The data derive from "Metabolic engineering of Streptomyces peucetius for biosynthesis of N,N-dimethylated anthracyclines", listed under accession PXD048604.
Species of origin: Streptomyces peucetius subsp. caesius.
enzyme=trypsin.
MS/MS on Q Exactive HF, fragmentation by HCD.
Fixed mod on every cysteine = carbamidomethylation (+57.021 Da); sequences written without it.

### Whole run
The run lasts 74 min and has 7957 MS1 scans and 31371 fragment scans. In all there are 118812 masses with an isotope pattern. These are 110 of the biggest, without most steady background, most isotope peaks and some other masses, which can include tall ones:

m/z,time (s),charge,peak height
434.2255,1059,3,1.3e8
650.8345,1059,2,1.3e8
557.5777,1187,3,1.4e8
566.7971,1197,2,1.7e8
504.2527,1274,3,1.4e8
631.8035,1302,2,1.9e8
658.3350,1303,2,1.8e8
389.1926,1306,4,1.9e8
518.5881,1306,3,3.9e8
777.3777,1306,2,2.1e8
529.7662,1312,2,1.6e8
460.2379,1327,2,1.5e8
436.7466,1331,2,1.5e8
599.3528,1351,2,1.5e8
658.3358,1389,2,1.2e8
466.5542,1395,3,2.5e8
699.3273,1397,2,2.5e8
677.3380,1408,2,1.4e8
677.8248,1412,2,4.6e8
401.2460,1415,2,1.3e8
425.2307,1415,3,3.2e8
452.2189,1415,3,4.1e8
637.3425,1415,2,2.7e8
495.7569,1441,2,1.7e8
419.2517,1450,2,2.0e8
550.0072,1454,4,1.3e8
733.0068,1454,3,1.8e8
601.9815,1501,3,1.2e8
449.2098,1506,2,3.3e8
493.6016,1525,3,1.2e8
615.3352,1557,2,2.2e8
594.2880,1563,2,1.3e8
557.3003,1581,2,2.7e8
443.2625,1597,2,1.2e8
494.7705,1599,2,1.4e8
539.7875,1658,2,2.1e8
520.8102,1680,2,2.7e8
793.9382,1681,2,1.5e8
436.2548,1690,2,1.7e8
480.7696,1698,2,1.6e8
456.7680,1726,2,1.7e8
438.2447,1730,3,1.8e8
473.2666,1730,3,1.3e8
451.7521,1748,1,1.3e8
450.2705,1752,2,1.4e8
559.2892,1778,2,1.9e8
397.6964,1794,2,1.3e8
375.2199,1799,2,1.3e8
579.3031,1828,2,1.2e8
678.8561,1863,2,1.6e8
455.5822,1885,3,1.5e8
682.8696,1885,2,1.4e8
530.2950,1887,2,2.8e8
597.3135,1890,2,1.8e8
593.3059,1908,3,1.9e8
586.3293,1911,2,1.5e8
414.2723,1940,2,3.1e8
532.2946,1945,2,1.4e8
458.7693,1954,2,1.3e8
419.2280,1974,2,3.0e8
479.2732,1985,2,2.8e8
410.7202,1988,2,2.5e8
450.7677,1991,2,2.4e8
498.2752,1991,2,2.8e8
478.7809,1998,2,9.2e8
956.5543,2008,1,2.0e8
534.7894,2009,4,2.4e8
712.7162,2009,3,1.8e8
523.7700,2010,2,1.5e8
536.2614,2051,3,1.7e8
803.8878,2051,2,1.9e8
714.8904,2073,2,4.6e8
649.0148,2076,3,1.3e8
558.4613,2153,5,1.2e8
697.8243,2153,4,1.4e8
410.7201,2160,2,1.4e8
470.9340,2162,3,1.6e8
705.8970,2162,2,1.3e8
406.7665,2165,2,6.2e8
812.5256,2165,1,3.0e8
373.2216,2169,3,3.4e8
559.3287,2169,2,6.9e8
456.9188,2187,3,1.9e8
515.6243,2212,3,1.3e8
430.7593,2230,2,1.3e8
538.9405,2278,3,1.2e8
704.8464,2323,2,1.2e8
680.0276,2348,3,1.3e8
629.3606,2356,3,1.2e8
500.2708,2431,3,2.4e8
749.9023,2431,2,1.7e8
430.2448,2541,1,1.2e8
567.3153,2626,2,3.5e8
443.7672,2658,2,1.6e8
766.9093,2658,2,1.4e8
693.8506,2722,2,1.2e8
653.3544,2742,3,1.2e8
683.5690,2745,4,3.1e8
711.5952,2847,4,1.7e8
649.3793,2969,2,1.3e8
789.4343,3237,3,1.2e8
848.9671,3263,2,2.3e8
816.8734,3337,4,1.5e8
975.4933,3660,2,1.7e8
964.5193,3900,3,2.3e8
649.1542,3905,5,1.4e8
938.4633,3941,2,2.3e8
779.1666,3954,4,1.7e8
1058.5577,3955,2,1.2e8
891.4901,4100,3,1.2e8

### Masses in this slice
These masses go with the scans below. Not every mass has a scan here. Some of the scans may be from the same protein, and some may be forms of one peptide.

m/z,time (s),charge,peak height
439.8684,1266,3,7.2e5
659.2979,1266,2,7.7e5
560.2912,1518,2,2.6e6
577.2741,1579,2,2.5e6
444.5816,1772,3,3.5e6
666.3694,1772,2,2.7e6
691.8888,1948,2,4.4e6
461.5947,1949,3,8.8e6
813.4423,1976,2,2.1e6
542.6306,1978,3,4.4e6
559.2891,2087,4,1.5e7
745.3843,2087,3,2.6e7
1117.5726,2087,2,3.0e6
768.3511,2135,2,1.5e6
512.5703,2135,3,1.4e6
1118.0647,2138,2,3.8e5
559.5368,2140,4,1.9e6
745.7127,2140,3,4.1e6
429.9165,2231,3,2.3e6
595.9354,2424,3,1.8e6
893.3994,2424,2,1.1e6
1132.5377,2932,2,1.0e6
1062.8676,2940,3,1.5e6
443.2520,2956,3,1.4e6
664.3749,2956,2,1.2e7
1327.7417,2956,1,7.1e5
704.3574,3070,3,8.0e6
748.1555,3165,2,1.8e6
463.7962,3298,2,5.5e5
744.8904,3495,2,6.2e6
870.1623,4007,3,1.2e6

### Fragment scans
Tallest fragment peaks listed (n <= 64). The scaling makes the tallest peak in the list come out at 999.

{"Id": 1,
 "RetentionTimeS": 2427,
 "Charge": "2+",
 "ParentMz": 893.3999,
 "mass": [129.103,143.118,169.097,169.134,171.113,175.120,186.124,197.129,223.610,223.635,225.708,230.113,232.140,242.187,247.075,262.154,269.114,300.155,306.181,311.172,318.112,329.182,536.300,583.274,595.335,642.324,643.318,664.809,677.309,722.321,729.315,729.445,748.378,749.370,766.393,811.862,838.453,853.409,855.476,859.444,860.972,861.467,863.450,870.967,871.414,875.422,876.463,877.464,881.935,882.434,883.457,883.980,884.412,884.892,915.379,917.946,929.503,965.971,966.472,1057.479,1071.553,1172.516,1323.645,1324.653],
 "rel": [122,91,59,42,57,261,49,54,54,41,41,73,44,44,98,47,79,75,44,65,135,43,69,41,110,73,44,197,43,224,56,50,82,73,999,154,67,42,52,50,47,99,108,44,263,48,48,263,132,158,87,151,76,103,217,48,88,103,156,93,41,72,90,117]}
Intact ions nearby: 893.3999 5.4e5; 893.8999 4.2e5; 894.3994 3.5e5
Assignments: 269.114 is y2, 871.414 is y7, 1057.479 is y9, 1172.516 is y10, 664.809 is y11++, 722.321 is y12++, 171.113 is b2, 729.315 is b7, 915.379 is b9, 853.409 is y7-H2O, 143.118 is a2, 884.892 is precursor-NH3++
Best candidate: IGGDDRDADRPMAFSY
Conf.: good
Close rivals: -
From: Cytochrome ubiquinol oxidase subunit I (OGH68_18355, A0ABY6I8A9)

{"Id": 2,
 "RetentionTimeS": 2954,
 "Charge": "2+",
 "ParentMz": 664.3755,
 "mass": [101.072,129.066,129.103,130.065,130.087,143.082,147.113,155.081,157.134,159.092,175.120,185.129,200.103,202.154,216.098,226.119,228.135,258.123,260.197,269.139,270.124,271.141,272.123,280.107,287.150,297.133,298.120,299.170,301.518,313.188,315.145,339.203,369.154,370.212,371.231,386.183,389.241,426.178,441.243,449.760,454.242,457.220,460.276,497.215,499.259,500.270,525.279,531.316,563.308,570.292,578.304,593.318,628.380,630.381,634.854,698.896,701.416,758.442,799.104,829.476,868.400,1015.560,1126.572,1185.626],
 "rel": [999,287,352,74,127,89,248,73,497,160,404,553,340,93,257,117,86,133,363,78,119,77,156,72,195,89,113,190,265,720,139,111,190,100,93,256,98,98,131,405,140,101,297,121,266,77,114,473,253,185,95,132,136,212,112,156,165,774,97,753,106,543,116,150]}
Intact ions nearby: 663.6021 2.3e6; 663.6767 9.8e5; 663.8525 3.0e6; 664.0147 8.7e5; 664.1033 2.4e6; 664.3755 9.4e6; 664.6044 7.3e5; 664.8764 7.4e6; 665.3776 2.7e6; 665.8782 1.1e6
Assignments: 147.113 is y1, 260.197 is y2, 389.241 is y3, 460.276 is y4, 531.316 is y5, 630.381 is y6, 701.416 is y7, 758.442 is y8, 829.476 is y9, 1015.560 is y10, 185.129 is b2, 313.188 is b3, 129.103 is y1-H2O, 130.087 is y1-NH3, 371.231 is y3-H2O, 563.308 is y11-H2O++, 157.134 is a2, 129.066 is internal AG, 143.082 is internal AA, 200.103 is internal AQ, 228.135 is internal GAV, 258.123 is internal WA, 272.123 is internal AAE, 287.150 is internal QW-CO, 299.170 is internal AGAV, 315.145 is internal QW, 386.183 is internal AQW, 457.220 is internal AQWA, 101.072 is imm Q, 159.092 is imm W
Best candidate: IAQWAGAVAAEIK
Conf.: firm
Close rivals: -

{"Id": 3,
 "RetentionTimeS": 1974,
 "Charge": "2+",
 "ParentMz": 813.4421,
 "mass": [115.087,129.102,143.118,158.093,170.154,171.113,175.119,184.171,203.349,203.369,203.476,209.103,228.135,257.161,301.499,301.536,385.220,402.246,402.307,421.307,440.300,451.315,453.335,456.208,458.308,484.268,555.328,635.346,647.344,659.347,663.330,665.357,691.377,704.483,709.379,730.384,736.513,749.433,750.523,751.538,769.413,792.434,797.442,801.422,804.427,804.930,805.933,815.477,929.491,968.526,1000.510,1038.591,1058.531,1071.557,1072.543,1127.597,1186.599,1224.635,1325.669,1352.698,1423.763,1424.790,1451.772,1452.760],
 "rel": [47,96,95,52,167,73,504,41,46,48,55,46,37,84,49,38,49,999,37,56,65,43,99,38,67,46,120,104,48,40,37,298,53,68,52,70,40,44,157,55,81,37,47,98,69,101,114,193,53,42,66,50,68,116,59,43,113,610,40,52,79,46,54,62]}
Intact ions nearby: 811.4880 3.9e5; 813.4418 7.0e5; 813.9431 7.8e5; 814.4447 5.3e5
Assignments: 175.119 is y1, 402.246 is y4, 659.347 is y7, 730.384 is y8, 801.422 is y9, 929.491 is y10, 1000.510 is y11, 1071.557 is y12, 1186.599 is y13, 171.113 is b2, 440.300 is b4, 555.328 is b5, 484.268 is b10++, 1224.635 is b13, 1352.698 is b15, 1451.772 is b16, 158.093 is y1-NH3, 257.161 is y2-NH3, 385.220 is y4-NH3, 1325.669 is y14-NH3, 663.330 is y14-NH3++, 143.118 is a2, 1423.763 is a16, 804.427 is precursor-H2O++, 804.930 is precursor-NH3++, 228.135 is internal GAV
Best candidate: VALRDAAQAAAADGAVR
Conf.: firm
Close rivals: -

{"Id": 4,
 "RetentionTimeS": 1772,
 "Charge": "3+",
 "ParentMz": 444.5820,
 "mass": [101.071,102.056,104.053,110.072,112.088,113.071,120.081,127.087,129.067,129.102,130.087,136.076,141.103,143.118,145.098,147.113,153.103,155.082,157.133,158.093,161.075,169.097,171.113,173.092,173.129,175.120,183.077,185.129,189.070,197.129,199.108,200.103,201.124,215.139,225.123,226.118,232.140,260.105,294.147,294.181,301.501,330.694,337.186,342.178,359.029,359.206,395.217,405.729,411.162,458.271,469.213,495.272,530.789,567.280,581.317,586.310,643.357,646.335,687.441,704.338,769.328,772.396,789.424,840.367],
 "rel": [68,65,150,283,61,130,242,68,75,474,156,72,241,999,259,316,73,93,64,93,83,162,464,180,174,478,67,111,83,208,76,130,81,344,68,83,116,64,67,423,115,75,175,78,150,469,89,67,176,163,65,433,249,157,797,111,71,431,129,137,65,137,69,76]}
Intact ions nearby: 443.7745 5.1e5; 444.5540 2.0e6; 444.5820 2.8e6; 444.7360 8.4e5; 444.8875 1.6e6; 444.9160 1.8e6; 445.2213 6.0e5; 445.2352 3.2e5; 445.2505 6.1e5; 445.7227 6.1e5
Assignments: 175.120 is y1, 330.694 is y5++, 789.424 is y6, 395.217 is y6++, 495.272 is y8++, 530.789 is y9++, 581.317 is y10++, 171.113 is b2, 158.093 is y1-NH3, 643.357 is y5-NH3, 772.396 is y6-NH3, 153.103 is b2-H2O, 143.118 is a2, 102.056 is imm E, 112.088 is imm R-NH3
Best candidate: AVTATVESLRER
Conf.: firm
Close rivals: -

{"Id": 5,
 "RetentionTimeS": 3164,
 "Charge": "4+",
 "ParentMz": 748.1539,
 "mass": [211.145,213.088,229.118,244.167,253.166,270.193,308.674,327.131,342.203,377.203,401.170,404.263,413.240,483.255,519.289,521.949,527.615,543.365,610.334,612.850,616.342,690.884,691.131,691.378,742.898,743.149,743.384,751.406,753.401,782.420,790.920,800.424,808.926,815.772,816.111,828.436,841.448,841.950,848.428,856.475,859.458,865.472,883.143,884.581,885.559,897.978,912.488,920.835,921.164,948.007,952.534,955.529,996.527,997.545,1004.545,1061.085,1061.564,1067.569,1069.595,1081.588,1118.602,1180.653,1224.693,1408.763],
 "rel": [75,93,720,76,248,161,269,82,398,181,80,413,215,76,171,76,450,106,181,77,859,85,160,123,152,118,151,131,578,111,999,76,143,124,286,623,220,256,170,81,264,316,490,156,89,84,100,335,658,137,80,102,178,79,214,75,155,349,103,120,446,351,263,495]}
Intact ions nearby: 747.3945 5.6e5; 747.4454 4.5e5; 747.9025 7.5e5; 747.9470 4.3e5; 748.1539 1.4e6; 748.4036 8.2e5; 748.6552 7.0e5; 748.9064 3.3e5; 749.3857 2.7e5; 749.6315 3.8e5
Assignments: 404.263 is y3, 519.289 is y4, 616.342 is y5, 308.674 is y5++, 753.401 is y6, 377.203 is y6++, 790.920 is y14++, 527.615 is y14+++, 848.428 is y15++, 815.772 is y23+++, 859.458 is y24+++, 883.143 is y25+++, 920.835 is y26+++, 229.118 is b2, 342.203 is b3, 413.240 is b4, 828.436 is b8, 1408.763 is b14, 1061.085 is b21++, 1118.602 is b22++, 952.534 is b18-H2O++, 211.145 is internal PL, 213.088 is internal DP, 270.193 is internal LR, 816.111 is y23+++ isotope, 921.164 is y26+++ isotope
Best candidate: DILAMGARPVAVVDPLRFGAADHPDTKR isolated at M+1
Conf.: good
Close rivals: DIIAMGARPVAVVDPLRFGAADHPDTKR isolated at M+1 - speculative
The I/L forms fit the peaks equally well.

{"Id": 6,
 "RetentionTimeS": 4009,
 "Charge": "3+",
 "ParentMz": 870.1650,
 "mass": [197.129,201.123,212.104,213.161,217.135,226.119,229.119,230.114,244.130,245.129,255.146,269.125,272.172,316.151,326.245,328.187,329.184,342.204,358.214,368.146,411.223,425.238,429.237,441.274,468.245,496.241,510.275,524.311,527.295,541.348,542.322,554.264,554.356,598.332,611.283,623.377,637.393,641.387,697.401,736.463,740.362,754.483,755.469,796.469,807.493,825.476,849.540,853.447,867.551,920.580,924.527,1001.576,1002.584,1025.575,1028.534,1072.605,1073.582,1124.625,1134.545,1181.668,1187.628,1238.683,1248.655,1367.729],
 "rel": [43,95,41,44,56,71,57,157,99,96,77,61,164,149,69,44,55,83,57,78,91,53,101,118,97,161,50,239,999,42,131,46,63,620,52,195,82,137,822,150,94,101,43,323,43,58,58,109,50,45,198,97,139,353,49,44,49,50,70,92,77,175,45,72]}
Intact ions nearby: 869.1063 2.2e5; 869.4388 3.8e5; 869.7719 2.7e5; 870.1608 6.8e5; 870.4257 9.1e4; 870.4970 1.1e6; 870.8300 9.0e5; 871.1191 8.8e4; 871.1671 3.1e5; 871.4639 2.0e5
Assignments: -
Best candidate: no confident match

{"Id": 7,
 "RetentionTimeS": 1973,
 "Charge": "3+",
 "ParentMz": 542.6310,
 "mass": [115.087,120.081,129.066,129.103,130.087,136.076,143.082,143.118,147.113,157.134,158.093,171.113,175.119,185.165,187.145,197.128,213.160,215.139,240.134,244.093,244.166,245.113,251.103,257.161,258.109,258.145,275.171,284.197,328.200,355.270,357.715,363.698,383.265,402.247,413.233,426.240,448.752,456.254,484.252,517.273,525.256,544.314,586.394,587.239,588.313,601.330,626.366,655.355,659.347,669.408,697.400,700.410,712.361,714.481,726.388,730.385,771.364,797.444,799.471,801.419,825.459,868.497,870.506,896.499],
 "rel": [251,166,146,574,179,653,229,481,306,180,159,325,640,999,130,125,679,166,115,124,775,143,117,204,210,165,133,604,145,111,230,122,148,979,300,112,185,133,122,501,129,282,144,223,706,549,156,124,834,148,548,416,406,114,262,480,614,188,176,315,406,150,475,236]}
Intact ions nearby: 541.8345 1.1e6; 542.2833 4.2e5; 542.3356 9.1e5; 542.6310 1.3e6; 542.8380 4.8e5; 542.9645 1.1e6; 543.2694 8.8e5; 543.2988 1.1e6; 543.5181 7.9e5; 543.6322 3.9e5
The same neutral mass as scan 3, in a different charge state and at about the same time. Recurring here: that scan's b2, y1, y4, y7, y8 and y9.
Assignments: 175.119 is y1, 402.247 is y4, 517.273 is y5, 588.313 is y6, 659.347 is y7, 730.385 is y8, 801.419 is y9, 171.113 is b2, 284.197 is b3, 626.366 is b6, 697.400 is b7, 825.459 is b8, 413.233 is b8++, 896.499 is b9, 448.752 is b9++, 726.388 is b16++, 158.093 is y1-NH3, 257.161 is y2-NH3, 328.200 is y3-NH3, 143.118 is a2, 669.408 is a7, 868.497 is a9, 115.087 is internal AA-CO, 129.066 is internal GA, 143.082 is internal AA, 244.093 is internal ADG, 258.109 is internal DAA, 456.254 is internal ALRD
Best candidate: VALRDAAQAAAADGAVR
Conf.: firm
Close rivals: -

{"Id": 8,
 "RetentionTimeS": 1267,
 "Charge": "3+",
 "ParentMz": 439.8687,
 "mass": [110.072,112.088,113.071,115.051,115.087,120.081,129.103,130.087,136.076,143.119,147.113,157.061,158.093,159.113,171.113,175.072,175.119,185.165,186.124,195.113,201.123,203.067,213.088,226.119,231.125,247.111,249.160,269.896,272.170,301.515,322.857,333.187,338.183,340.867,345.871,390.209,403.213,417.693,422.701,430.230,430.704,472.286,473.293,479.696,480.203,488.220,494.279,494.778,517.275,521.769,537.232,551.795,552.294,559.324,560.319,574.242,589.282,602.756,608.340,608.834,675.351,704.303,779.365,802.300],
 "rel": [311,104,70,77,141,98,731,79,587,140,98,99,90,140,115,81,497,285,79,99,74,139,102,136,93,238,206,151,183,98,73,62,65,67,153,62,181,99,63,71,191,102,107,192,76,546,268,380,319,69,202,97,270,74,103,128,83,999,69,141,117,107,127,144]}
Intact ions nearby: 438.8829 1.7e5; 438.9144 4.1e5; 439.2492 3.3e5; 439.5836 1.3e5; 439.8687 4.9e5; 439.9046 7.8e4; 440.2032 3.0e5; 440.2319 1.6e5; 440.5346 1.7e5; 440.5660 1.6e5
Compared with scan 1, the neutral mass is about 468.20 Da lighter. Shared peaks include that scan's b2. Shifted by that mass, divided by the ion's charge: that scan's y7 to 403.213 (y3 here), y9 to 589.282 (y5 here), y10 to 704.303 (y6 here), y11++ to 430.704 (y7++ here), y12++ to 488.220 (y8++ here).
Assignments: 247.111 is y2, 403.213 is y3, 589.282 is y5, 704.303 is y6, 430.704 is y7++, 488.220 is y8++, 574.242 is y10++, 602.756 is y11++, 171.113 is b2, 143.119 is a2, 112.088 is imm R-NH3
Best candidate: IGGDDRDADRPM
Conf.: firm
Close rivals: -
From: Cytochrome ubiquinol oxidase subunit I (OGH68_18355, A0ABY6I8A9)

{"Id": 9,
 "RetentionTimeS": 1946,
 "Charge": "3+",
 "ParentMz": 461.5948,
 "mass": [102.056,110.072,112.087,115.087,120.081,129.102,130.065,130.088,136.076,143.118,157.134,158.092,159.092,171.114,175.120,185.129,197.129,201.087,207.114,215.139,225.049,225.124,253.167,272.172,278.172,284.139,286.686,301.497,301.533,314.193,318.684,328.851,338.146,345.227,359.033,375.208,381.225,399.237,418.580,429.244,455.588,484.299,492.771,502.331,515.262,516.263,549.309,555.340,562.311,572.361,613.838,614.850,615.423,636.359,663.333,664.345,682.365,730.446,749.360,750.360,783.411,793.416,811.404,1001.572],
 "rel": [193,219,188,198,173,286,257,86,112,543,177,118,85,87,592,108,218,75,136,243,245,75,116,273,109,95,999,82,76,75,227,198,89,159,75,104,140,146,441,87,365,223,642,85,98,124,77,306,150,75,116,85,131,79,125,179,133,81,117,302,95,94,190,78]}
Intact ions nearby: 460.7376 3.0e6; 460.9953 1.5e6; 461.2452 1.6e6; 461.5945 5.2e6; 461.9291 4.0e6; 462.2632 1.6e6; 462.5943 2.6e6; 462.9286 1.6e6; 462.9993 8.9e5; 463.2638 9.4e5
Assignments: 175.120 is y1, 572.361 is y5, 286.686 is y5++, 492.771 is y8++, 328.851 is y8+++, 418.580 is y10+++, 399.237 is b3, 682.365 is b5, 811.404 is b6, 158.092 is y1-NH3, 314.193 is y2-NH3, 484.299 is y4-NH3, 555.340 is y5-NH3, 278.172 is y5-NH3++, 562.311 is y9-NH3++, 225.124 is b2-H2O, 381.225 is b3-H2O, 664.345 is b5-H2O, 102.056 is a1, 215.139 is a2, 783.411 is a6, 455.588 is precursor-H2O+++, 143.118 is internal GI-CO, 171.114 is internal GI, 201.087 is internal EA, 284.139 is internal PW, 112.087 is imm R-NH3, 159.092 is imm W
Best candidate: ELRPWEAGIRR
Conf.: good
Close rivals: -

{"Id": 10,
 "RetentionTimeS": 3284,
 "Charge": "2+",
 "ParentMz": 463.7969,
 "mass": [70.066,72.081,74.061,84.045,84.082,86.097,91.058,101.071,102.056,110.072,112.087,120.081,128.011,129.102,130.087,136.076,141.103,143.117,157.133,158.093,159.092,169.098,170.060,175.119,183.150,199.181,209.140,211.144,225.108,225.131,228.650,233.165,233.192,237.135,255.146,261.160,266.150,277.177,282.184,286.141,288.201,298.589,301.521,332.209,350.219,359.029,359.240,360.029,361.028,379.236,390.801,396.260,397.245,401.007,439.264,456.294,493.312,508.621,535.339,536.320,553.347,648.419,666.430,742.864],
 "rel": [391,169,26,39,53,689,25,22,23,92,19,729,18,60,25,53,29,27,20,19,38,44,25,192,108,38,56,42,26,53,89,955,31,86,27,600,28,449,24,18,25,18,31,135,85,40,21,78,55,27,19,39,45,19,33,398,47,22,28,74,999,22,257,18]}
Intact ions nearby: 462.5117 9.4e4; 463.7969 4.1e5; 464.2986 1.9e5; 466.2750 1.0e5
Assignments: 175.119 is y1, 288.201 is y2, 359.240 is y3, 456.294 is y4, 228.650 is y4++, 553.347 is y5, 277.177 is y5++, 666.430 is y6, 261.160 is b2, 158.093 is y1-NH3, 439.264 is y4-NH3, 536.320 is y5-NH3, 233.165 is a2, 141.103 is internal PA-CO, 169.098 is internal PA, 183.150 is internal LP-CO, 211.144 is internal LP, 266.150 is internal PPA, 379.236 is internal LPPA, 70.066 is imm P, 86.097 is imm L/I, 112.087 is imm R-NH3, 120.081 is imm F
Best candidate: FLLPPALR
Conf.: firm
Close rivals: -
From: Cytochrome ubiquinol oxidase subunit I (OGH68_18355, A0ABY6I8A9)

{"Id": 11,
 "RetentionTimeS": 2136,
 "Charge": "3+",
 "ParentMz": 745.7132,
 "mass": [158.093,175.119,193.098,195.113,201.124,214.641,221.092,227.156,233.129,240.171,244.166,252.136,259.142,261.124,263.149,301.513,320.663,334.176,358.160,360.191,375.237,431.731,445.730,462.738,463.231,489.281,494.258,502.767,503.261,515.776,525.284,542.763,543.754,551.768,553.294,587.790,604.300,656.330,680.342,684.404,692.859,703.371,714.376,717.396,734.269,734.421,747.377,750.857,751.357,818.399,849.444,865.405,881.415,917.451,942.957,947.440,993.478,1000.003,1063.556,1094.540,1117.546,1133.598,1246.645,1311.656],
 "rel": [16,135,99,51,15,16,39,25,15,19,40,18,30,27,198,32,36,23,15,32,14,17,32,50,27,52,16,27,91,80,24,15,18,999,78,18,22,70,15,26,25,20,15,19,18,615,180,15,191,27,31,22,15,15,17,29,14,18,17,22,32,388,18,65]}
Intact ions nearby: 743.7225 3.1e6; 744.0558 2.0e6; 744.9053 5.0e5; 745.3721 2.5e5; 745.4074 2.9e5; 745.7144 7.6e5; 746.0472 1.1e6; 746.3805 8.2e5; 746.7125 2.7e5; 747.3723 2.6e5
Assignments: 175.119 is y1, 375.237 is y3, 734.421 is y6, 849.444 is y7, 1133.598 is y10, 221.092 is b2, 334.176 is b3, 445.730 is b7++, 494.258 is b8++, 551.768 is b9++, 751.357 is b13++, 881.415 is b15++, 158.093 is y1-NH3, 259.142 is y2-NH3, 717.396 is y6-NH3, 942.957 is y16-NH3++, 542.763 is b9-H2O++, 193.098 is a2, 201.124 is internal VT, 233.129 is internal PY-CO, 261.124 is internal PY, 358.160 is internal IED, 360.191 is internal PYV
Best candidate: GYIEDRRPN[Deamidated]ANVDPYVVTR
Conf.: firm
Close rivals: -

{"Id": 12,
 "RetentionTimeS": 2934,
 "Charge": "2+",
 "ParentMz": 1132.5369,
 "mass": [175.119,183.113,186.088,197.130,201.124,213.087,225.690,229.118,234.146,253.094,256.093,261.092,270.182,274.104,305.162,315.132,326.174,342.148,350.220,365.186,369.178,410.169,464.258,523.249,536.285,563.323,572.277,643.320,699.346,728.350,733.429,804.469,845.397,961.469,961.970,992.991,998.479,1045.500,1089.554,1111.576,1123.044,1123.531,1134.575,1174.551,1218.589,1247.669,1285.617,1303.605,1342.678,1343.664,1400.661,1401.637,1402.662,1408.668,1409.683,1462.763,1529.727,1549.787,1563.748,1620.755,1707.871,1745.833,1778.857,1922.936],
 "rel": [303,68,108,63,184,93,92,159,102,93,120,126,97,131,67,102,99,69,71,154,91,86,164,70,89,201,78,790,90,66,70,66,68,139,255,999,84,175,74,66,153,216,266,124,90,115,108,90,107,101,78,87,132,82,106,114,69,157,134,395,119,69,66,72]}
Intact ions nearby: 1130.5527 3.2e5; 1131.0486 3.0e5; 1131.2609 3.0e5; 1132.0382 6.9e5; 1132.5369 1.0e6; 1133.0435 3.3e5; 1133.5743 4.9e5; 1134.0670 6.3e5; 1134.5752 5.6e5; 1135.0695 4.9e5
Assignments: 175.119 is y1, 572.277 is y4, 643.320 is y5, 1045.500 is y9, 523.249 is y9++, 1174.551 is y10, 1303.605 is y11, 1402.662 is y12, 992.991 is y17++, 1089.554 is b9, 1218.589 is b10, 1620.755 is b14, 305.162 is y2-NH3, 261.092 is b2-H2O, 1400.661 is b12-H2O, 1401.637 is b12-NH3, 1123.044 is precursor-H2O++, 1123.531 is precursor-NH3++, 183.113 is internal LS-H2O, 186.088 is internal GQ, 201.124 is internal LS, 229.118 is internal DL, 256.093 is internal SDA-H2O, 274.104 is internal SDA
Best candidate: YDLGQQRVEELSSDASYFR isolated at M+1
Conf.: good
Close rivals: -

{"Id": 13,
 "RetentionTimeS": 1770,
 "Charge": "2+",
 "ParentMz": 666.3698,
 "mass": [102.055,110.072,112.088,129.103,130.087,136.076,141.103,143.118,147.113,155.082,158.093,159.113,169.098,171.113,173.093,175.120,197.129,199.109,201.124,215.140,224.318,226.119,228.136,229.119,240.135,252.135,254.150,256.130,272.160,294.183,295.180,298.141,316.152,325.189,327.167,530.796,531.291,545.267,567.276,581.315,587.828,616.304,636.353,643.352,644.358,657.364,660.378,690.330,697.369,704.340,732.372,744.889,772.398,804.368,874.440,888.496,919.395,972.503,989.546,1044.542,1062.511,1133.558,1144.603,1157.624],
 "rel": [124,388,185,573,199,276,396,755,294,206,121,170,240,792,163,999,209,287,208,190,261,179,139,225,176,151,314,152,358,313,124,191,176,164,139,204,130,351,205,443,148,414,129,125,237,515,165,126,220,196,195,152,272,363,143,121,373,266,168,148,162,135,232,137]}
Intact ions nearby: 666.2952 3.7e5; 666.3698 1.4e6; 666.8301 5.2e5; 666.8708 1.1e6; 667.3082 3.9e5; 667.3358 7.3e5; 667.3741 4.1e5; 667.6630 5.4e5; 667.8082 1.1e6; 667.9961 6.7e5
The same neutral mass as scan 4, in a different charge state and at about the same time. The peaks in common include that scan's b2, y1, y9++ and y10++.
Assignments: 175.120 is y1, 660.378 is y5, 888.496 is y7, 989.546 is y8, 530.796 is y9++, 581.315 is y10++, 171.113 is b2, 272.160 is b3, 1157.624 is b11, 158.093 is y1-NH3, 643.352 is y5-NH3, 772.398 is y6-NH3, 972.503 is y8-NH3, 1144.603 is y10-NH3, 254.150 is b3-H2O, 325.189 is b4-H2O, 143.118 is a2, 657.364 is precursor-H2O++, 298.141 is internal VES-H2O, 316.152 is internal VES, 102.055 is imm E, 112.088 is imm R-NH3
Best candidate: AVTATVESLRER
Conf.: firm
Close rivals: -
Probable co-eluting peptide: TPAGMAVHTGDFK (2+), giving 147.113 is y1, 199.109 is b2, 294.183 is y2, 327.167 is b4, 567.276 is y5, 704.340 is y6, 874.440 is y8, 1062.511 is y10

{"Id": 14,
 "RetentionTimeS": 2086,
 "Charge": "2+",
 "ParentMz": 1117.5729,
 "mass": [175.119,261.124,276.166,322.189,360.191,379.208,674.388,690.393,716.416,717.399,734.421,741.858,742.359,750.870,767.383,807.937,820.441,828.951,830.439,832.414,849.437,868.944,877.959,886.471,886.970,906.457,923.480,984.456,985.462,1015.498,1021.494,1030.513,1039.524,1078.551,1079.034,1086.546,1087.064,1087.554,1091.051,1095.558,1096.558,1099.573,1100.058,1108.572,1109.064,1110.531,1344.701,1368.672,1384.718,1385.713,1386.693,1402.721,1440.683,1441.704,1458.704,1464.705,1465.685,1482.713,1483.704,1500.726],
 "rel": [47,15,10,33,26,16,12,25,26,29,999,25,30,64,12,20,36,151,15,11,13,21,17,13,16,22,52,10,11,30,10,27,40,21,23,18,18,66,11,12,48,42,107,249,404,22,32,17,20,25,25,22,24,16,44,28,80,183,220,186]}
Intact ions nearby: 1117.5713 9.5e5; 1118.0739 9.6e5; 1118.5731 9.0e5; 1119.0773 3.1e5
Against scan 11, the neutral mass is about 0.99 Da lighter. Shared peaks include scan 11's y1, y6 and y7. Shifted by that mass, divided by the ion's charge: that scan's b13++ to 750.870.
Assignments: 175.119 is y1, 276.166 is y2, 734.421 is y6, 849.437 is y7, 1344.701 is y12, 828.951 is y14++, 886.471 is y15++, 1385.713 is b12, 1500.726 is b13, 750.870 is b13++, 1030.513 is b18++, 716.416 is y6-H2O, 717.399 is y6-NH3, 832.414 is y7-NH3, 820.441 is y14-NH3++, 877.959 is y15-NH3++, 1368.672 is b12-NH3, 1482.713 is b13-H2O, 1483.704 is b13-NH3, 741.858 is b13-H2O++, 742.359 is b13-NH3++, 1021.494 is b18-H2O++, 1108.572 is precursor-H2O++, 1109.064 is precursor-NH3++, 261.124 is internal PY, 360.191 is internal PYV, 886.970 is y15++ isotope
Best candidate: GYIEDRRPNANVDPYVVTR
Conf.: good
Close rivals: -

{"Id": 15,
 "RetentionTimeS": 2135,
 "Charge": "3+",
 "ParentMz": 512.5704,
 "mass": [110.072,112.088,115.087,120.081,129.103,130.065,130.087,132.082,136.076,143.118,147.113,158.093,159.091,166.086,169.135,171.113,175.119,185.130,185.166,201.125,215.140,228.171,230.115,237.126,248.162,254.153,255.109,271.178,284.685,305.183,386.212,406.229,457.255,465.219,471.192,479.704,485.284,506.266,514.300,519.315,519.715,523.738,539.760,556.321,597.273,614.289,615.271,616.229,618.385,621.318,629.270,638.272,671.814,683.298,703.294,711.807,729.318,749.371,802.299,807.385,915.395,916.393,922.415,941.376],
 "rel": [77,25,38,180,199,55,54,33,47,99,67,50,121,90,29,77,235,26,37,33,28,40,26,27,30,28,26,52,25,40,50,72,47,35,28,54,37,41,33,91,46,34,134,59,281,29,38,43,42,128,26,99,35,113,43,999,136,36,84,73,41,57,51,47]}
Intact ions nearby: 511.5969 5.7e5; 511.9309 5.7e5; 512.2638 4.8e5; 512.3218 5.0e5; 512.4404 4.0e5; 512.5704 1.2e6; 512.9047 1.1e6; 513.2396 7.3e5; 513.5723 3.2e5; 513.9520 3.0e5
Relative to scan 8, the neutral mass is about 218.11 Da heavier. Recurring here: scan 8's b2. Shifted by that mass, divided by the ion's charge: that scan's y2 to 465.219 (y4 here), y3 to 621.318 (y5 here), y5 to 807.385 (y7 here), y6 to 922.415 (y8 here), y7++ to 539.760 (y9++ here).
Assignments: 166.086 is y1, 237.126 is y2, 465.219 is y4, 621.318 is y5, 807.385 is y7, 922.415 is y8, 539.760 is y9++, 597.273 is y10++, 683.298 is y12++, 711.807 is y13++, 171.113 is b2, 614.289 is b6, 729.318 is b7, 703.294 is y13-NH3++, 143.118 is a2, 112.088 is imm R-NH3, 120.081 is imm F
Best candidate: IGGDDRDADRPMAF
Conf.: firm
Close rivals: -
From: Cytochrome ubiquinol oxidase subunit I (OGH68_18355, A0ABY6I8A9)

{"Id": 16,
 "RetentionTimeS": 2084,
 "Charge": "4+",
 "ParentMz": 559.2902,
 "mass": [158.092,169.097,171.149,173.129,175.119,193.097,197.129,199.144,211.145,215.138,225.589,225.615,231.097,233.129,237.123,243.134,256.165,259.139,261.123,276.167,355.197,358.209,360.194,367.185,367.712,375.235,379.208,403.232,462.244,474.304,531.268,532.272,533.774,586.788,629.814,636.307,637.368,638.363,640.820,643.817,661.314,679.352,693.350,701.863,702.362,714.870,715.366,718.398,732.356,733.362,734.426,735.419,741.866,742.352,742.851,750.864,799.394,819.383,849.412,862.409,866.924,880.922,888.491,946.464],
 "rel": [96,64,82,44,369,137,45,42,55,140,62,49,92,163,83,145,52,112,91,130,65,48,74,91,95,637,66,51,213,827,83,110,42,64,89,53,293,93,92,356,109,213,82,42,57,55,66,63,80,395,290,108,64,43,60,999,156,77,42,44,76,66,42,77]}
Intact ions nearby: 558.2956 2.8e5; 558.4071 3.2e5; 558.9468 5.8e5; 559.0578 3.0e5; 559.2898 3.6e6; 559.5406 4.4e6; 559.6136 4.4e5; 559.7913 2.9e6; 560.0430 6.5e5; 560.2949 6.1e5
Same neutral mass as scan 14, at another charge and at about the same time. Recurring here: scan 14's b13++, y1, y2 and y6.
Assignments: 175.119 is y1, 276.167 is y2, 375.235 is y3, 474.304 is y4, 637.368 is y5, 734.426 is y6, 367.712 is y6++, 643.817 is b11++, 693.350 is b12++, 750.864 is b13++, 799.394 is b14++, 880.922 is b15++, 158.092 is y1-NH3, 259.139 is y2-NH3, 358.209 is y3-NH3, 741.866 is b13-H2O++, 742.352 is b13-NH3++, 193.097 is a2, 171.149 is internal VV-CO, 199.144 is internal VV, 215.138 is internal IE-CO, 233.129 is internal PY-CO, 243.134 is internal IE, 261.123 is internal PY, 360.194 is internal PYV, 742.851 is b13-NH3++ isotope
Best candidate: GYIEDRRPNANVDPYVVTR
Conf.: firm
Close rivals: -

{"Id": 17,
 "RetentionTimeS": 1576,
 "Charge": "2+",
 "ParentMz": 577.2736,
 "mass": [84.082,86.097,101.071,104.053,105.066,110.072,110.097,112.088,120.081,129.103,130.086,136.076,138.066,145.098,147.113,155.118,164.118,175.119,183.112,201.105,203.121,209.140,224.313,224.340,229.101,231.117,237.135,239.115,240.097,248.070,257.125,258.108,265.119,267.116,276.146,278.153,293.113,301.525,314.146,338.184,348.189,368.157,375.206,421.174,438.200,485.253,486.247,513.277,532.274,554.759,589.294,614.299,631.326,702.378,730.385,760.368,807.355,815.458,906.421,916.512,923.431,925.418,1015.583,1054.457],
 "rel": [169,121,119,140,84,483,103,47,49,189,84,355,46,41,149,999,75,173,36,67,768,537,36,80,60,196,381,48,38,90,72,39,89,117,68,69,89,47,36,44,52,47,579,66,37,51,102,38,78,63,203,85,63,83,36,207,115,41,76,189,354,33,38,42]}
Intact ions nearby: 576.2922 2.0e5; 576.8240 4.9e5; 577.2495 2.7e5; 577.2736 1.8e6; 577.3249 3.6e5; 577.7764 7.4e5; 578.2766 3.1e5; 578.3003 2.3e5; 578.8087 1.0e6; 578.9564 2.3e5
Assignments: 147.113 is y1, 278.153 is y2, 375.206 is y3, 631.326 is y5, 760.368 is y6, 923.431 is y7, 231.117 is b2, 129.103 is y1-H2O, 130.086 is y1-NH3, 485.253 is y4-H2O, 614.299 is y5-NH3, 203.121 is a2, 421.174 is internal YEQ, 84.082 is imm K-NH3, 101.071 is imm Q, 104.053 is imm M, 136.076 is imm Y
Best candidate: VMYEQQPMK
Conf.: firm
Close rivals: -
From: Cytochrome ubiquinol oxidase subunit I (OGH68_18355, A0ABY6I8A9)
Probable co-eluting peptide: HVTLIGPSGSGK (2+), giving 237.135 is b2, 338.184 is b3, 348.189 is y4, 532.274 is y6, 589.294 is y7, 702.378 is y8, 916.512 is y10, 1015.583 is y11

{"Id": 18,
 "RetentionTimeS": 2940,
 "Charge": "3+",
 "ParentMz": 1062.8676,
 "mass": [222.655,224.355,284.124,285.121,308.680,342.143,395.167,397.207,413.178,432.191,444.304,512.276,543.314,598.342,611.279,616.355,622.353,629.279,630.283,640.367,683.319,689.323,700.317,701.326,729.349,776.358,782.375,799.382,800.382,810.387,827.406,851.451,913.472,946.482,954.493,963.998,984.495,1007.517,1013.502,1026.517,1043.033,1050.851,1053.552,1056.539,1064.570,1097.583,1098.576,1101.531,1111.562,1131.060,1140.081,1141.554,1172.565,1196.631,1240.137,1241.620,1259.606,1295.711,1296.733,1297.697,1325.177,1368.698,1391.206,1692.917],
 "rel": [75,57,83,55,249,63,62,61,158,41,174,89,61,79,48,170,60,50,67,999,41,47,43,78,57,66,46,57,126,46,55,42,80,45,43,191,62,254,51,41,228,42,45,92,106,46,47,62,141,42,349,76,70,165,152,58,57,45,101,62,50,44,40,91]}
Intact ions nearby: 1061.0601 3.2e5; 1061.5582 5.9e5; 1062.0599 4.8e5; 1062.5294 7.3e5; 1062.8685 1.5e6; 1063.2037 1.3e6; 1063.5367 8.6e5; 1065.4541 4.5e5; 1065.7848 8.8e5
Assignments: 444.304 is y3, 222.655 is y3++, 616.355 is y5, 308.680 is y5++, 963.998 is y19++, 1007.517 is y20++, 1043.033 is y21++, 1111.562 is y22++, 1140.081 is y23++, 1196.631 is y24++, 1240.137 is y25++, 1325.177 is y27++, 1368.698 is y28++, 984.495 is y31+++, 1101.531 is b12, 1172.565 is b13, 1259.606 is b14, 598.342 is y5-H2O, 1131.060 is y23-H2O++, 432.191 is b5-H2O, 689.323 is b8-H2O, 776.358 is b9-H2O, 1056.539 is precursor-H2O+++
Best candidate: FSGGTSGLSIGHASPEAASGGTIALVEDGDRIR isolated at M+1
Conf.: good
Close rivals: -

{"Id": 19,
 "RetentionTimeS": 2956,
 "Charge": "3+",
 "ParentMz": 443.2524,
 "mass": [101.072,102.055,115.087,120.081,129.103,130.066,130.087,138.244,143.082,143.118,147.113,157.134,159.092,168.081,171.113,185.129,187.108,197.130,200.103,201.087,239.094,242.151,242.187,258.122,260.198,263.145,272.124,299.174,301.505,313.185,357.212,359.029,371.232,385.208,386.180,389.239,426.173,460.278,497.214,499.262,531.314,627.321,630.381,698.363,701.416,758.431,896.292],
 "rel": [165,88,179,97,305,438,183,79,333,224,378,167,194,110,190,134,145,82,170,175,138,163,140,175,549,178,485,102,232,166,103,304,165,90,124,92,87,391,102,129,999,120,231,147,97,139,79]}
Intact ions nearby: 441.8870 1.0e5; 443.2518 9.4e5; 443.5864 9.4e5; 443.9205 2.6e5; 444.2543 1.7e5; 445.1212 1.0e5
Same neutral mass as scan 2, at another charge and at about the same time. The peaks in common include that scan's y1, y2, y3, y4, y5, y6, y7 and y8.
Assignments: 147.113 is y1, 260.198 is y2, 389.239 is y3, 460.278 is y4, 531.314 is y5, 630.381 is y6, 701.416 is y7, 758.431 is y8, 185.129 is b2, 313.185 is b3, 499.262 is b4, 627.321 is b6, 698.363 is b7, 129.103 is y1-H2O, 130.087 is y1-NH3, 242.187 is y2-H2O, 371.232 is y3-H2O, 157.134 is a2, 115.087 is internal AA-CO, 143.082 is internal AA, 143.118 is internal AV-CO, 171.113 is internal AV, 200.103 is internal AQ, 201.087 is internal AE, 242.151 is internal AVA, 258.122 is internal WA, 272.124 is internal AAE, 385.208 is internal AAEI, 386.180 is internal AQW, 101.072 is imm Q, 102.055 is imm E, 159.092 is imm W
Best candidate: IAQWAGAVAAEIK
Conf.: firm
Close rivals: -

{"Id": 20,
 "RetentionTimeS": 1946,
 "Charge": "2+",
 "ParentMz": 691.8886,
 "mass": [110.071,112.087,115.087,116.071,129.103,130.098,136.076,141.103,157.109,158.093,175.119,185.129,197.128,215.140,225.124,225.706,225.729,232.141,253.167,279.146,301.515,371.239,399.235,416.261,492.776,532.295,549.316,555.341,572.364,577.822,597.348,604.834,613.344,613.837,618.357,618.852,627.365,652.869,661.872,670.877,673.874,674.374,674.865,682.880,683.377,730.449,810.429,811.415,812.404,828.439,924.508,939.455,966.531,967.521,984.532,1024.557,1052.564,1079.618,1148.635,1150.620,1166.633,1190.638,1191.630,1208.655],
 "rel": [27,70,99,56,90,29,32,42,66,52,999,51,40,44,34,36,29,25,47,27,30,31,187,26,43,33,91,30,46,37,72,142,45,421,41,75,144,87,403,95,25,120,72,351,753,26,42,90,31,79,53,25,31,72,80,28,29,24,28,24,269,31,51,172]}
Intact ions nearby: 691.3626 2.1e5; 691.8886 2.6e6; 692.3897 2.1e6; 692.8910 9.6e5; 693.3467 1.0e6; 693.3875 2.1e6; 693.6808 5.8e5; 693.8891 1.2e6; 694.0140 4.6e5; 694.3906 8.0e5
The same neutral mass as scan 9, in a different charge state and at about the same time. Recurring here: scan 9's b3, b6, y1, y5 and y8++.
Assignments: 175.119 is y1, 572.364 is y5, 984.532 is y8, 492.776 is y8++, 627.365 is y10++, 399.235 is b3, 811.415 is b6, 939.455 is b8, 1052.564 is b9, 1208.655 is b10, 604.834 is b10++, 157.109 is y1-H2O, 158.093 is y1-NH3, 555.341 is y5-NH3, 966.531 is y8-H2O, 967.521 is y8-NH3, 618.357 is y10-H2O++, 618.852 is y10-NH3++, 225.124 is b2-H2O, 1190.638 is b10-H2O, 1191.630 is b10-NH3, 215.140 is a2, 371.239 is a3, 1024.557 is a9, 682.880 is precursor-H2O++, 683.377 is precursor-NH3++, 112.087 is imm R-NH3
Best candidate: ELRPWEAGIRR
Conf.: firm
Close rivals: -

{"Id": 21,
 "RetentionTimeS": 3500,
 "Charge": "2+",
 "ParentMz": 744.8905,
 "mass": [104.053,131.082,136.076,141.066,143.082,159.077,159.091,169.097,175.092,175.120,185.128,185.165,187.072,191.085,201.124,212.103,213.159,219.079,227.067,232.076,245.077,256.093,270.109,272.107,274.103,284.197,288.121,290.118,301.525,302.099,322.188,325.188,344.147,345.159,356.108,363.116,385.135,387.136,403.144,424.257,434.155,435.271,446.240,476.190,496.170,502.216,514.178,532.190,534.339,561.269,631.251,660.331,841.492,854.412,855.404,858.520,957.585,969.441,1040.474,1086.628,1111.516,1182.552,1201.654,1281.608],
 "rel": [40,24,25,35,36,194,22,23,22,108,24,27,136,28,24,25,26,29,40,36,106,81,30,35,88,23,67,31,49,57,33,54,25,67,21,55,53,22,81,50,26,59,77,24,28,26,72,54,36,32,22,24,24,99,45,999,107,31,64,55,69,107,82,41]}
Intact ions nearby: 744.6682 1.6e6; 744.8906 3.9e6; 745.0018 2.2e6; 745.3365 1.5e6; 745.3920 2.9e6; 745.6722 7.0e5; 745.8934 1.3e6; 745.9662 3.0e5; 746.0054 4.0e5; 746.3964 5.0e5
Assignments: 175.120 is y1, 322.188 is y2, 435.271 is y3, 534.339 is y4, 858.520 is y7, 957.585 is y8, 1086.628 is y9, 1201.654 is y10, 159.077 is b2, 288.121 is b3, 403.144 is b4, 532.190 is b5, 631.251 is b6, 841.492 is y7-NH3, 141.066 is b2-H2O, 270.109 is b3-H2O, 385.135 is b4-H2O, 514.178 is b5-H2O, 131.082 is a2, 185.165 is internal LV-CO, 187.072 is internal GE, 212.103 is internal PN, 213.159 is internal LV, 227.067 is internal ED-H2O, 245.077 is internal ED, 302.099 is internal GED, 325.188 is internal PNL, 344.147 is internal DEV, 424.257 is internal VPNL
Best candidate: TGEDEVPNLVLFR
Conf.: firm
Close rivals: -
From: Cytochrome ubiquinol oxidase subunit I (OGH68_18355, A0ABY6I8A9)

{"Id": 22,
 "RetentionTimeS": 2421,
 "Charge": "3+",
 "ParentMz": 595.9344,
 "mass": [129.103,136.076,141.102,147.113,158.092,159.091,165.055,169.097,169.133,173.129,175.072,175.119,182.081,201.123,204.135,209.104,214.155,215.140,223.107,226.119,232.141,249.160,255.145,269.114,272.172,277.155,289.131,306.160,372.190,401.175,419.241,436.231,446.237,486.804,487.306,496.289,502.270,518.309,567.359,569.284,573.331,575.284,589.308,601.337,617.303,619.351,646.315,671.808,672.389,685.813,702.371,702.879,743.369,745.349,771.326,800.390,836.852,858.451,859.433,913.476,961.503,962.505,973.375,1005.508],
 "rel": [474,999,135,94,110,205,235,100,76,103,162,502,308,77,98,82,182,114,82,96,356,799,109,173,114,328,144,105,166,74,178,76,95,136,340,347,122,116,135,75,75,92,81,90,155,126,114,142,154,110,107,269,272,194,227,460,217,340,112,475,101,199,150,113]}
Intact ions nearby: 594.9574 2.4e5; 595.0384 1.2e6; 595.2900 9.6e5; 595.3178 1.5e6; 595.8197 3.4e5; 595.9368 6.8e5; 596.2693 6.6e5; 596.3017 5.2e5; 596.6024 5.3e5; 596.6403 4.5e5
Assignments: 182.081 is y1, 269.114 is y2, 836.852 is y15++, 685.813 is b13++, 771.326 is y13-NH3++, 136.076 is imm Y
Best candidate: IGGDDRDADRPMAFSY
Conf.: good
Close rivals: -
From: Cytochrome ubiquinol oxidase subunit I (OGH68_18355, A0ABY6I8A9)

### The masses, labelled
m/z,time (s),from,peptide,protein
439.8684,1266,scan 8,IGGDDRDADRPM,Cytochrome ubiquinol oxidase subunit I (A0ABY6I8A9)
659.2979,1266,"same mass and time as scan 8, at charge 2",IGGDDRDADRPM,Cytochrome ubiquinol oxidase subunit I (A0ABY6I8A9)
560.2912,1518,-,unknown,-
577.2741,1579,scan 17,VMYEQQPMK,Cytochrome ubiquinol oxidase subunit I (A0ABY6I8A9)
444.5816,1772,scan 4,AVTATVESLRER,-
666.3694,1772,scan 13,AVTATVESLRER,-
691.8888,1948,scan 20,ELRPWEAGIRR,-
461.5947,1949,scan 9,ELRPWEAGIRR,-
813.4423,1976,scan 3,VALRDAAQAAAADGAVR,-
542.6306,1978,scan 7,VALRDAAQAAAADGAVR,-
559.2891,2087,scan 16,GYIEDRRPNANVDPYVVTR,-
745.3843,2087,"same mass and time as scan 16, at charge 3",GYIEDRRPNANVDPYVVTR,-
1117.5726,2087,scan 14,GYIEDRRPNANVDPYVVTR,-
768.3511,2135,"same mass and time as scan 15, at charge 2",IGGDDRDADRPMAF,Cytochrome ubiquinol oxidase subunit I (A0ABY6I8A9)
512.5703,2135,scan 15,IGGDDRDADRPMAF,Cytochrome ubiquinol oxidase subunit I (A0ABY6I8A9)
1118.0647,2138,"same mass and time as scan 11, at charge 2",GYIEDRRPN[Deamidated]ANVDPYVVTR,-
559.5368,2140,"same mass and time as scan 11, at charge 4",GYIEDRRPN[Deamidated]ANVDPYVVTR,-
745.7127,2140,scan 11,GYIEDRRPN[Deamidated]ANVDPYVVTR,-
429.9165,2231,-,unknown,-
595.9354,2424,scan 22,IGGDDRDADRPMAFSY,Cytochrome ubiquinol oxidase subunit I (A0ABY6I8A9)
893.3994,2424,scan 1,IGGDDRDADRPMAFSY,Cytochrome ubiquinol oxidase subunit I (A0ABY6I8A9)
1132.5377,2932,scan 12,YDLGQQRVEELSSDASYFR isolated at M+1,-
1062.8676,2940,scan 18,FSGGTSGLSIGHASPEAASGGTIALVEDGDRIR isolated at M+1,-
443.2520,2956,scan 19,IAQWAGAVAAEIK,-
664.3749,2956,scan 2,IAQWAGAVAAEIK,-
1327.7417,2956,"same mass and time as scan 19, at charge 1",IAQWAGAVAAEIK,-
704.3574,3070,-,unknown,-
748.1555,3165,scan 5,DILAMGARPVAVVDPLRFGAADHPDTKR isolated at M+1,-
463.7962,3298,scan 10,FLLPPALR,Cytochrome ubiquinol oxidase subunit I (A0ABY6I8A9)
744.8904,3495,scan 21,TGEDEVPNLVLFR,Cytochrome ubiquinol oxidase subunit I (A0ABY6I8A9)
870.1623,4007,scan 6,unknown,-

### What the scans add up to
- Scans 1, 8, 10, 15, 17, 21 and 22: 6 peptides of Cytochrome ubiquinol oxidase subunit I (OGH68_18355, A0ABY6I8A9). These scans cover residues 247-255, 361-381 and 487-502 of its 502 residues.